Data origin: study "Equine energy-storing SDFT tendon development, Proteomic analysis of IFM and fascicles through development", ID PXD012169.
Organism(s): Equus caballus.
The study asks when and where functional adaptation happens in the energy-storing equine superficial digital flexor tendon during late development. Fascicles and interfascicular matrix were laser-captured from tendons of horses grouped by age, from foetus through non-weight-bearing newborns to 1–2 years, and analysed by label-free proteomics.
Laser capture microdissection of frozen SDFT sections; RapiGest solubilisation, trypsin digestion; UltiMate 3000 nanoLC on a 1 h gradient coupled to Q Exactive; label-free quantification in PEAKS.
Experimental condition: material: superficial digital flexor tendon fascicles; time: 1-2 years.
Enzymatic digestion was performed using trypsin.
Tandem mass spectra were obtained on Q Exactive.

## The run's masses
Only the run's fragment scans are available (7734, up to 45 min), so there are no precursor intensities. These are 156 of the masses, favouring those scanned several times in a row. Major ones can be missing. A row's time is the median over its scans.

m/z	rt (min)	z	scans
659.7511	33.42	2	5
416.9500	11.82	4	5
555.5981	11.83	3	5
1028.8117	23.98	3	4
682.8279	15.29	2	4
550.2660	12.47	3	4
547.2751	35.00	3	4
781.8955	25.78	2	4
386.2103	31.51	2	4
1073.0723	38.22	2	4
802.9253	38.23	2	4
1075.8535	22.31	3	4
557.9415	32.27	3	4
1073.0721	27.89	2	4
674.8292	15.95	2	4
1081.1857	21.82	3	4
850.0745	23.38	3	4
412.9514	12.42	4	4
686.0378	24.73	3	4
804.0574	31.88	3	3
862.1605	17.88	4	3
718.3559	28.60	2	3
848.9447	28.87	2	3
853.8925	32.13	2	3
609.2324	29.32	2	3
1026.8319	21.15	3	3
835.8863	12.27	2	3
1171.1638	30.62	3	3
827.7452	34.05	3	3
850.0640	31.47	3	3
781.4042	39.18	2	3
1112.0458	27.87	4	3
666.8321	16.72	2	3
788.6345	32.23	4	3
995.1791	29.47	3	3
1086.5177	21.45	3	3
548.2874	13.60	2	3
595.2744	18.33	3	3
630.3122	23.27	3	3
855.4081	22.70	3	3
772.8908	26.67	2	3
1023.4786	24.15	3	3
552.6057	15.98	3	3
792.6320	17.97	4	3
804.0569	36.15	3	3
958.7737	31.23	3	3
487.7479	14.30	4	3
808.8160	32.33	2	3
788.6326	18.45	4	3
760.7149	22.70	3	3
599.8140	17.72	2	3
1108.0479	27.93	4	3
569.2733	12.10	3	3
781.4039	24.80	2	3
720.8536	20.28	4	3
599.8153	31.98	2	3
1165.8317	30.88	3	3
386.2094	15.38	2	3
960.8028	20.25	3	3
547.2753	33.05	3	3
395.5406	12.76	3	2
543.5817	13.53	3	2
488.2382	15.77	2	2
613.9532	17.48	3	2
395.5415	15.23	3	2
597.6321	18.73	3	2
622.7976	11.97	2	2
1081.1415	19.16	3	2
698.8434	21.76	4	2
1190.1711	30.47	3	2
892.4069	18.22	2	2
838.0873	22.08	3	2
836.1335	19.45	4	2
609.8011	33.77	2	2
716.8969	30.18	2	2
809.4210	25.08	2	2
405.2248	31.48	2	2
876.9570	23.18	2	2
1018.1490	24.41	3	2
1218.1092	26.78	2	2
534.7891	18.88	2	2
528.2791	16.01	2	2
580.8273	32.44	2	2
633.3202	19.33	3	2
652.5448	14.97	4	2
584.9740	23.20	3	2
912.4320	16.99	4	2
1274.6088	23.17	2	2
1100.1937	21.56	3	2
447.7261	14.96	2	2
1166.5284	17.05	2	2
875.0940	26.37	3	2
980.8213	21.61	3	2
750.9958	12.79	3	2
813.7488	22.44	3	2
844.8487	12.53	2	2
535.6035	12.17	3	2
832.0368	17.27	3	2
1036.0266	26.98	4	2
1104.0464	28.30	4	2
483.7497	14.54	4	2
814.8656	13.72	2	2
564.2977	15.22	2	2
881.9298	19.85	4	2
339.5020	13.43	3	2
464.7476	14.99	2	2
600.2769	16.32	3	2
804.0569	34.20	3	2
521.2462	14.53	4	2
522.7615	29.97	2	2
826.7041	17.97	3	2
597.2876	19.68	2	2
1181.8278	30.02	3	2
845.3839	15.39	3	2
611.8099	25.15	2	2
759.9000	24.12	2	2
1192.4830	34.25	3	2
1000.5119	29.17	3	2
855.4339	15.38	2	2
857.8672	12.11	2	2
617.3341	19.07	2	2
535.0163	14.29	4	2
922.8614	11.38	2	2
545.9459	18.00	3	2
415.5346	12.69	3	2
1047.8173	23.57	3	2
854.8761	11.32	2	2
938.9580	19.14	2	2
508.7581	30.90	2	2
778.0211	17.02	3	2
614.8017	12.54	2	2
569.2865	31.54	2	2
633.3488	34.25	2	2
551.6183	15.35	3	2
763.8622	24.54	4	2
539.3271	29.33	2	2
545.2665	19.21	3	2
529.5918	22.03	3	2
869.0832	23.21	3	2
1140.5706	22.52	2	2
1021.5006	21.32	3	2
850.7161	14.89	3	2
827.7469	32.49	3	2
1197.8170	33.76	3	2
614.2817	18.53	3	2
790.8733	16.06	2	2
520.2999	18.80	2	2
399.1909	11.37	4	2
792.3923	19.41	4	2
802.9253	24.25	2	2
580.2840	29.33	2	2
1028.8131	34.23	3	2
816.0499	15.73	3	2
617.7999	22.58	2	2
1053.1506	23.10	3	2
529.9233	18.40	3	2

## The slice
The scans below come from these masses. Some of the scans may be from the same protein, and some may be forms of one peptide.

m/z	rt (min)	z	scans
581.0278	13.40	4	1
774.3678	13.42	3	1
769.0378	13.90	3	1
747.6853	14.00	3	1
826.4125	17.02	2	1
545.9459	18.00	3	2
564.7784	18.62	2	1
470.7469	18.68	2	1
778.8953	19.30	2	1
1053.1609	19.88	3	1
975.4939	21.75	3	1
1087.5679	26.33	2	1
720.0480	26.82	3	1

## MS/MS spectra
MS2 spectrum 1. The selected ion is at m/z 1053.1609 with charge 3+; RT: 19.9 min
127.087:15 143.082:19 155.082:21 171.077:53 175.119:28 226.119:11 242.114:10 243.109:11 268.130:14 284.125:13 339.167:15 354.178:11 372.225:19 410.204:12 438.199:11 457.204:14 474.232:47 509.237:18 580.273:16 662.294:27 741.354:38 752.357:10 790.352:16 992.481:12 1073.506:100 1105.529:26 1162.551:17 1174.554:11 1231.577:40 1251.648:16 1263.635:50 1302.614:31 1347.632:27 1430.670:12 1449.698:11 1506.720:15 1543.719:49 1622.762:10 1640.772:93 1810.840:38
Candidate: GGAGPP[+15.9949]GP[+15.9949]EGGKGPAGAP[+15.9949]GPP[+15.9949]GAAGTP[+15.9949]GLQGMP[+15.9949]GER
Reliability: 20%
Alternative assignments: GGAGP[+15.9949]P[+15.9949]GPEGGKGPAGAP[+15.9949]GPP[+15.9949]GAAGTP[+15.9949]GLQGMP[+15.9949]GER (20%); anything else (60%)
Same sequence; the site is what is uncertain.
Explained peaks (best match):
y10+	1073.506
y17+	1640.772
internal-P[+15.9949]G	171.077
y16+	1543.719
y4+	474.232
y12+	1231.577
y19+	1810.840
y13+	1302.614
y1+	175.119
b17+	1347.632
y6+	662.294
internal-GP	155.082
internal-AA	143.082
internal-P[+15.9949]GPP[+15.9949]GA	509.237
y7+	790.352
internal-AGPP[+15.9949]	339.167
internal-GP-CO	127.087
internal-GPP[+15.9949]	268.130
y4-NH3+	457.204
internal-P[+15.9949]GP[+15.9949]	284.125
internal-PAGAP[+15.9949]	410.204
y15+	1430.670
y11+	1174.554
internal-P[+15.9949]GPP[+15.9949]G	438.199
internal-AGP	226.119
b4+	243.109
internal-GAP[+15.9949]	242.114
y17-H2O+	1622.762

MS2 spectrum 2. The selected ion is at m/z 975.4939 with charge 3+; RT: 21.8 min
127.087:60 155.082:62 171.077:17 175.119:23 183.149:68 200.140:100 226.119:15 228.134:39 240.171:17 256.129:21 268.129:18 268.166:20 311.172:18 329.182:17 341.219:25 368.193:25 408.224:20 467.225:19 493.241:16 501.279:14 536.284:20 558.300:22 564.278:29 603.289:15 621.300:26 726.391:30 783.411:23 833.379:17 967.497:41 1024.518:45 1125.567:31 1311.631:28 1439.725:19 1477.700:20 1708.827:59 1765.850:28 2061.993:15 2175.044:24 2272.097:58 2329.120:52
Candidate: GIN[+0.9840]GPPGNPGLPGEPGPVGGGGRPGPPGPPGEK
Reliability: 30%
Alternative assignments: LWRYSYTATYHIYDITNGEFVRR (10%); GINGPPGN[+0.9840]PGLPGEPGPVGGGGRPGPPGPPGEK (5%); anything else (55%)
Explained peaks (best match):
y30-NH3++	1311.631
y11-NH3++	536.284
b3-H2O+	268.129

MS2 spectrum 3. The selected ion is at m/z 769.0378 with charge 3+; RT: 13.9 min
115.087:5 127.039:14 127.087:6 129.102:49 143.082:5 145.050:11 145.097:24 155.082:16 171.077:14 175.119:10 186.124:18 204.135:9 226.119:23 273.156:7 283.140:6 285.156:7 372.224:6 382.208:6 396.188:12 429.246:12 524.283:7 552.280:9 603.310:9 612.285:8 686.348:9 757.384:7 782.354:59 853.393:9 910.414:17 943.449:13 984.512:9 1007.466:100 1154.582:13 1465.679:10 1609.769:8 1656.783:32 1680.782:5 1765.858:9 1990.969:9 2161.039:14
Candidate: GSP[+15.9949]GP[+15.9949]QGVKGESGKPGAP[+15.9949]GHNGER
Reliability: 30%
Alternative assignments: anything else (70%)
Explained peaks:
y10+	1007.466
y7+	782.354
internal-PGA	226.119
y9+	910.414
y22+	2161.039
internal-PGAP[+15.9949]G	396.188
y15+	1465.679
y1+	175.119
y8+	853.393
y20+	1990.969
y5+	612.285
internal-QGV	285.156
internal-SGK	273.156

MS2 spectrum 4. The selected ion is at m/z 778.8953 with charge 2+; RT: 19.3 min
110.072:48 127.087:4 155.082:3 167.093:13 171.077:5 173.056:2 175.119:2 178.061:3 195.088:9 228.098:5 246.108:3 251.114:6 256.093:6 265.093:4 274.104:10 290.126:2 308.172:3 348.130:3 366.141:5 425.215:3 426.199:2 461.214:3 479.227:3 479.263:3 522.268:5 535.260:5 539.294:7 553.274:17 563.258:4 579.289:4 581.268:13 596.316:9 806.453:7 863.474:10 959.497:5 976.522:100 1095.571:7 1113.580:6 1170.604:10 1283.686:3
Candidate: DGTLGHP[+15.9949]GPIGPP[+15.9949]GPR
Reliability: 70%
Alternative assignments: anything else (30%)
Explained peaks:
y10+	976.522
imm H	110.072
a6+	553.274
b6+	581.268
internal-GH-CO	167.093
y9+	863.474
y12+	1170.604
b3+	274.104
internal-GH	195.088
y6+	596.316
y8+	806.453
y5+	539.294
y11+	1113.580
internal-HP[+15.9949]	251.114
b3-H2O+	256.093
y10-NH3+	959.497
y5-NH3+	522.268
internal-P[+15.9949]G	171.077
b6-H2O+	563.258
y6-NH3+	579.289
internal-GP-CO	127.087
internal-GP	155.082
y13+	1283.686
internal-LGH	308.172
a3+	246.108
y4-NH3+	425.215
b5-H2O+	426.199
y1+	175.119
b2+	173.056

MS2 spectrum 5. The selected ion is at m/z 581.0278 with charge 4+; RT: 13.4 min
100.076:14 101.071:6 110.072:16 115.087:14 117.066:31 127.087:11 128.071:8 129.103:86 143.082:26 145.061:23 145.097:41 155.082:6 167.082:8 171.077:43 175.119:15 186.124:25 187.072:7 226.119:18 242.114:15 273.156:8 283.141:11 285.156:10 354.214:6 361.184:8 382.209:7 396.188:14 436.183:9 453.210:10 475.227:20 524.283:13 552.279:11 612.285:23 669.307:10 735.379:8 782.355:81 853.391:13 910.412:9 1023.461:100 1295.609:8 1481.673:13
Candidate: GSP[+15.9949]GP[+15.9949]QGVKGESGKP[+15.9949]GAP[+15.9949]GHNGER
Reliability: 60%
Alternative assignments: anything else (40%)
Explained peaks:
y10+	1023.461
y7+	782.355
internal-P[+15.9949]G	171.077
a2+	117.066
internal-P[+15.9949]G-CO	143.082
internal-KG	186.124
y5+	612.285
b2+	145.061
y4+	475.227
imm H	110.072
internal-P[+15.9949]Q	242.114
y1+	175.119
y15+	1481.673
y8+	853.391
internal-QGV	285.156
y6+	669.307
y9+	910.412
internal-SGK	273.156
y13+	1295.609
y3+	361.184
internal-GE	187.072
imm Q	101.071

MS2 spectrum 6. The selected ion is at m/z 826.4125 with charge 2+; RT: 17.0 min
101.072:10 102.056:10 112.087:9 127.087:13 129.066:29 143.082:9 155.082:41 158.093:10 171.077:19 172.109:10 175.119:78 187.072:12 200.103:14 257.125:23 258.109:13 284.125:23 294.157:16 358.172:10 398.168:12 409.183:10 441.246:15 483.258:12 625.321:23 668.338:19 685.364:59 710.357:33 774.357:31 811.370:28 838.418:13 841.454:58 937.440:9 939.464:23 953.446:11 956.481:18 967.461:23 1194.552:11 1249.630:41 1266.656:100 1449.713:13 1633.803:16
Candidate: GAAGEPGRDGVP[+15.9949]GGP[+15.9949]GIR
Reliability: 70%
Alternative assignments: anything else (30%)
Explained peaks:
y13+	1266.656
y1+	175.119
y7+	685.364
y9+	841.454
y13-NH3+	1249.630
internal-PG	155.082
b2+	129.066
b9+	811.370
a11+	939.464
b4+	257.125
internal-GEP	284.125
y13-NH3++	625.321
b11+	967.461
internal-P[+15.9949]G	171.077
y7-NH3+	668.338
y10+	956.481
y4-NH3+	441.246
b3+	200.103
internal-PG-CO	127.087
internal-AGE	258.109
internal-GE	187.072
internal-P[+15.9949]GGP[+15.9949]G	398.168
b14+	1194.552
a2+	101.072
a3+	172.109
imm E	102.056
y1-NH3+	158.093
imm R-NH3	112.087
internal-AA	143.082

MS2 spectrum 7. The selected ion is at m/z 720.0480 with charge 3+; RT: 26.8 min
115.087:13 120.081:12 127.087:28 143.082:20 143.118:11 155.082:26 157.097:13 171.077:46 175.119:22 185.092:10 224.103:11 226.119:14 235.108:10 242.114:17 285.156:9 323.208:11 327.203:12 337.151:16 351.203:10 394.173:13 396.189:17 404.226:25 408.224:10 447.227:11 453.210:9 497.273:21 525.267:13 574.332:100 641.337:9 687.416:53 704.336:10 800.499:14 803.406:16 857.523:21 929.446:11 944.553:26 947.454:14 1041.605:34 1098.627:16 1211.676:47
Candidate: GSPGPQGPP[+15.9949]GVP[+15.9949]GPSGLIGITGAR
Reliability: 60%
Alternative assignments: GSP[+15.9949]GPQGPPGVP[+15.9949]GPSGLIGITGAR (10%); anything else (30%)
Same sequence; the site is what is uncertain.
Explained peaks (best match):
y6+	574.332
y7+	687.416
y13+	1211.676
internal-P[+15.9949]G	171.077
y11+	1041.605
internal-PG-CO	127.087
internal-PG	155.082
y10+	944.553
y4+	404.226
y1+	175.119
y9+	857.523
internal-P[+15.9949]G-CO	143.082
b3+	242.114
b5+	396.189
y12+	1098.627
b11+	947.454
internal-PQ	226.119
y8+	800.499
internal-GV	157.097
internal-P[+15.9949]GPSGL	525.267
b3-H2O+	224.103
b11-H2O+	929.446
internal-SP	185.092

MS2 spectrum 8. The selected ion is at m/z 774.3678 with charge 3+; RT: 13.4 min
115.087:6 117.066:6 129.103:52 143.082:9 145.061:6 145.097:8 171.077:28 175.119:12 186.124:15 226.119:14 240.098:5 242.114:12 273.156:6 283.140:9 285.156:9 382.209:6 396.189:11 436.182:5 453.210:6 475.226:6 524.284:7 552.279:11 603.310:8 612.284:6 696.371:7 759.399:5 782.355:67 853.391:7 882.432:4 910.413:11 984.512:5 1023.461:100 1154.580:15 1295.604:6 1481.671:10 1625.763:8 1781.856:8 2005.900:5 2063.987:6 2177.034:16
Candidate: GSP[+15.9949]GP[+15.9949]QGVKGESGKP[+15.9949]GAP[+15.9949]GHNGER
Reliability: 30%
Alternative assignments: anything else (70%)
Explained peaks:
y10+	1023.461
y7+	782.355
internal-P[+15.9949]G	171.077
y22+	2177.034
internal-KG	186.124
internal-P[+15.9949]Q	242.114
y1+	175.119
y9+	910.413
y15+	1481.671
internal-P[+15.9949]G-CO	143.082
internal-QGV	285.156
y8+	853.391
y5+	612.284
internal-SGK	273.156
b2+	145.061
a2+	117.066
y21+	2063.987
y4+	475.226
y13+	1295.604
b3-H2O+	240.098

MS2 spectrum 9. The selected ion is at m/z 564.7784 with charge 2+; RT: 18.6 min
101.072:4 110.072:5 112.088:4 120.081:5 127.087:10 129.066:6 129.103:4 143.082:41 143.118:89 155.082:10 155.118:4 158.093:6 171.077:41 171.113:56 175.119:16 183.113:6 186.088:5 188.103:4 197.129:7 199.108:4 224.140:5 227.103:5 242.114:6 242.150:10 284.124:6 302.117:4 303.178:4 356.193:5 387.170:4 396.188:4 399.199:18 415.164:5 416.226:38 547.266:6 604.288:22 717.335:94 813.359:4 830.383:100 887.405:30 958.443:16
Candidate: GLAGP[+15.9949]P[+15.9949]GMP[+15.9949]GAR
Reliability: 90%
Alternative assignments: none
Explained peaks:
y8+	830.383
y7+	717.335
a2+	143.118
b2+	171.113
internal-GP[+15.9949]-CO	143.082
internal-GP[+15.9949]	171.077
y4+	416.226
y9+	887.405
y6+	604.288
y4-NH3+	399.199
y10+	958.443
y1+	175.119
b3+	242.150
internal-GP[+15.9949]P[+15.9949]	284.124
y5+	547.266
internal-AGP[+15.9949]	242.114
y1-NH3+	158.093
internal-AG	129.066
internal-P[+15.9949]P[+15.9949]	227.103
b3-H2O+	224.140
internal-P[+15.9949]P[+15.9949]GM	415.164
internal-P[+15.9949]GM	302.117
y3+	303.178
internal-AG-CO	101.072
internal-P[+15.9949]P[+15.9949]-CO	199.108
y8-NH3+	813.359
imm R-NH3	112.088

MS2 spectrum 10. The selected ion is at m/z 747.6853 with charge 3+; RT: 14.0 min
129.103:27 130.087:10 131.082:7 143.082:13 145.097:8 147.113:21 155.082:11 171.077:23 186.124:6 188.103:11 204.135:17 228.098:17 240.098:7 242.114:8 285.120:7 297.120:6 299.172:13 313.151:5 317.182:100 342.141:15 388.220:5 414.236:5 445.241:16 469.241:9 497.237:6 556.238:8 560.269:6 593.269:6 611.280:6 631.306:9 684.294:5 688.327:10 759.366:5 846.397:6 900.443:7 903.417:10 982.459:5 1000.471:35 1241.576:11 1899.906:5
Candidate: GGP[+15.9949]GGP[+15.9949]GVKGDKGEP[+15.9949]GSAGADGAP[+15.9949]GK
Reliability: 70%
Alternative assignments: anything else (30%)
Explained peaks:
y3+	317.182
y1-H2O+	129.103
internal-GP[+15.9949]	171.077
y1+	147.113
y2+	204.135
b3+	228.098
y5+	445.241
b5+	342.141
y3-H2O+	299.172
internal-GP[+15.9949]-CO	143.082
y8+	688.327
y1-NH3+	130.087
y11+	903.417
y7+	631.306
internal-GAP[+15.9949]	242.114
b4+	285.120
y10+	846.397
b8+	611.280
b8-H2O+	593.269
y6+	560.269
internal-P[+15.9949]GGP[+15.9949]GV	497.237
y2-H2O+	186.124
y4+	388.220
y9+	759.366
y21+	1899.906

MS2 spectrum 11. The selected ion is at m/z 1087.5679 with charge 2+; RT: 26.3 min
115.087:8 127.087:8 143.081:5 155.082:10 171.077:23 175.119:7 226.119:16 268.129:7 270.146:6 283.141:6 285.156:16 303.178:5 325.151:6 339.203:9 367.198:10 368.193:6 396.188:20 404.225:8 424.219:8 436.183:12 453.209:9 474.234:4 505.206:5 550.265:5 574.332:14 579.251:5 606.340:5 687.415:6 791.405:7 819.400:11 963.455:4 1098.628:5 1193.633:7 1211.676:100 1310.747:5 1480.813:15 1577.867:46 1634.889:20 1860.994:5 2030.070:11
Candidate: GSP[+15.9949]GPQGPP[+15.9949]GVP[+15.9949]GPSGLIGITGAR
Reliability: 70%
Alternative assignments: anything else (30%)
Explained peaks:
y13+	1211.676
y17+	1577.867
internal-P[+15.9949]G	171.077
y18+	1634.889
internal-P[+15.9949]GPQ	396.188
internal-PQ	226.119
y16+	1480.813
y6+	574.332
y22+	2030.070
internal-PP[+15.9949]GV	367.198
internal-GP	155.082
internal-P[+15.9949]GPQG	453.209
internal-GP-CO	127.087
y4+	404.225
internal-P[+15.9949]GP	268.129
y1+	175.119
internal-P[+15.9949]GV	270.146
y7+	687.415
internal-GPQ	283.141
internal-GPP[+15.9949]G	325.151
y3+	303.178
b7-H2O+	579.251
y12+	1098.628
internal-P[+15.9949]GPQGP	550.265
internal-P[+15.9949]G-CO	143.081
y14+	1310.747
y13++	606.340
b11+	963.455

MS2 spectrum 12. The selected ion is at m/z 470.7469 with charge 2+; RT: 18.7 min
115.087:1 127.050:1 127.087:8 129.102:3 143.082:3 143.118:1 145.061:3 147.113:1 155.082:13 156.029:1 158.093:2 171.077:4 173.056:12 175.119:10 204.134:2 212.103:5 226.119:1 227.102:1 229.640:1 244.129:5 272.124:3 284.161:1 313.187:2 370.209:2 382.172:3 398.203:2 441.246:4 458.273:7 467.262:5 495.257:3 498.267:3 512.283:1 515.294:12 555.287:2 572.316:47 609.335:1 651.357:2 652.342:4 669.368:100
Candidate: DGVPGGP[+15.9949]GIR
Reliability: 70%
Alternative assignments: anything else (30%)
Explained peaks:
y7+	669.368
y6+	572.316
internal-PG	155.082
y5+	515.294
b2+	173.056
y1+	175.119
internal-PG-CO	127.087
y4+	458.273
a3+	244.129
internal-PGG	212.103
y4-NH3+	441.246
internal-GP[+15.9949]	171.077
y7-NH3+	652.342
a2+	145.061
b3+	272.124
internal-PGGP[+15.9949]G	382.172
internal-PGGP[+15.9949]GI	495.257
internal-GP[+15.9949]-CO	143.082
y5-NH3+	498.267
y6-NH3+	555.287
y1-NH3+	158.093
internal-P[+15.9949]GI	284.161

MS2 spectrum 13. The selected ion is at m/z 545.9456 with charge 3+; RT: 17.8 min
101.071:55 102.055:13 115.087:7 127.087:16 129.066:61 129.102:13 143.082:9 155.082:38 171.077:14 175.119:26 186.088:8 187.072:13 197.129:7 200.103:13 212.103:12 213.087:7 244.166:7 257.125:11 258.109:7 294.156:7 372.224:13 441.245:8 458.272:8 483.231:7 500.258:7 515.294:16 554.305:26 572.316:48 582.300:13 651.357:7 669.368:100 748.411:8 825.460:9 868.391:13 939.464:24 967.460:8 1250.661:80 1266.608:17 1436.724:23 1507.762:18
Candidate: GAAGEPGRDGVPGGP[+15.9949]GIR
Reliability: 70%
Alternative assignments: anything else (30%)
Explained peaks:
y7+	669.368
y13+	1250.661
b2+	129.066
a2+	101.071
y6+	572.316
internal-PG	155.082
y1+	175.119
a11+	939.464
y15+	1436.724
y16+	1507.762
internal-PG-CO	127.087
y5+	515.294
internal-GP[+15.9949]	171.077
b3+	200.103
internal-GE	187.072
internal-PGRDGV	582.300
imm E	102.055
b10+	868.391
internal-PGG	212.103
b4+	257.125
internal-AA	143.082
y9+	825.460
y4-NH3+	441.245
y4+	458.272
b11+	967.460
internal-PGRDG	483.231
internal-VP	197.129
internal-AGE	258.109
internal-AA-CO	115.087

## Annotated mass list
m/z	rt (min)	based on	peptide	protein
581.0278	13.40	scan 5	GSP[+15.9949]GP[+15.9949]QGVKGESGKP[+15.9949]GAP[+15.9949]GHNGER (uncertain)	COL3A1, if the peptide is right
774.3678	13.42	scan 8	GSP[+15.9949]GP[+15.9949]QGVKGESGKP[+15.9949]GAP[+15.9949]GHNGER (only a guess)	COL3A1, if the peptide is right
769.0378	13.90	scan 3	GSP[+15.9949]GP[+15.9949]QGVKGESGKPGAP[+15.9949]GHNGER (only a guess)	COL3A1, if the peptide is right
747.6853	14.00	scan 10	GGP[+15.9949]GGP[+15.9949]GVKGDKGEP[+15.9949]GSAGADGAP[+15.9949]GK (uncertain)	COL3A1, if the peptide is right
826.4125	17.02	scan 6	GAAGEPGRDGVP[+15.9949]GGP[+15.9949]GIR (uncertain)	COL3A1, if the peptide is right
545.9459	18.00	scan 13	GAAGEPGRDGVPGGP[+15.9949]GIR (uncertain)	COL3A1, if the peptide is right
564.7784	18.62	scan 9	GLAGP[+15.9949]P[+15.9949]GMP[+15.9949]GAR	COL3A1
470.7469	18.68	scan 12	DGVPGGP[+15.9949]GIR (uncertain)	COL3A1, if the peptide is right
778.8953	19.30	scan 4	DGTLGHP[+15.9949]GPIGPP[+15.9949]GPR (uncertain)	COL3A1, if the peptide is right
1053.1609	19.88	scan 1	GGAGPP[+15.9949]GP[+15.9949]EGGKGPAGAP[+15.9949]GPP[+15.9949]GAAGTP[+15.9949]GLQGMP[+15.9949]GER (only a guess)	COL3A1, if the peptide is right
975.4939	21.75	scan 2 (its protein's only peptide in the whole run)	GIN[+0.9840]GPPGNPGLPGEPGPVGGGGRPGPPGPPGEK (only a guess)	a variant or close relative of COL4A1, if the peptide is right (rests on one peptide)
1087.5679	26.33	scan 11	GSP[+15.9949]GPQGPP[+15.9949]GVP[+15.9949]GPSGLIGITGAR (uncertain)	COL3A1, if the peptide is right
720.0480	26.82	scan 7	GSPGPQGPP[+15.9949]GVP[+15.9949]GPSGLIGITGAR (uncertain)	COL3A1, if the peptide is right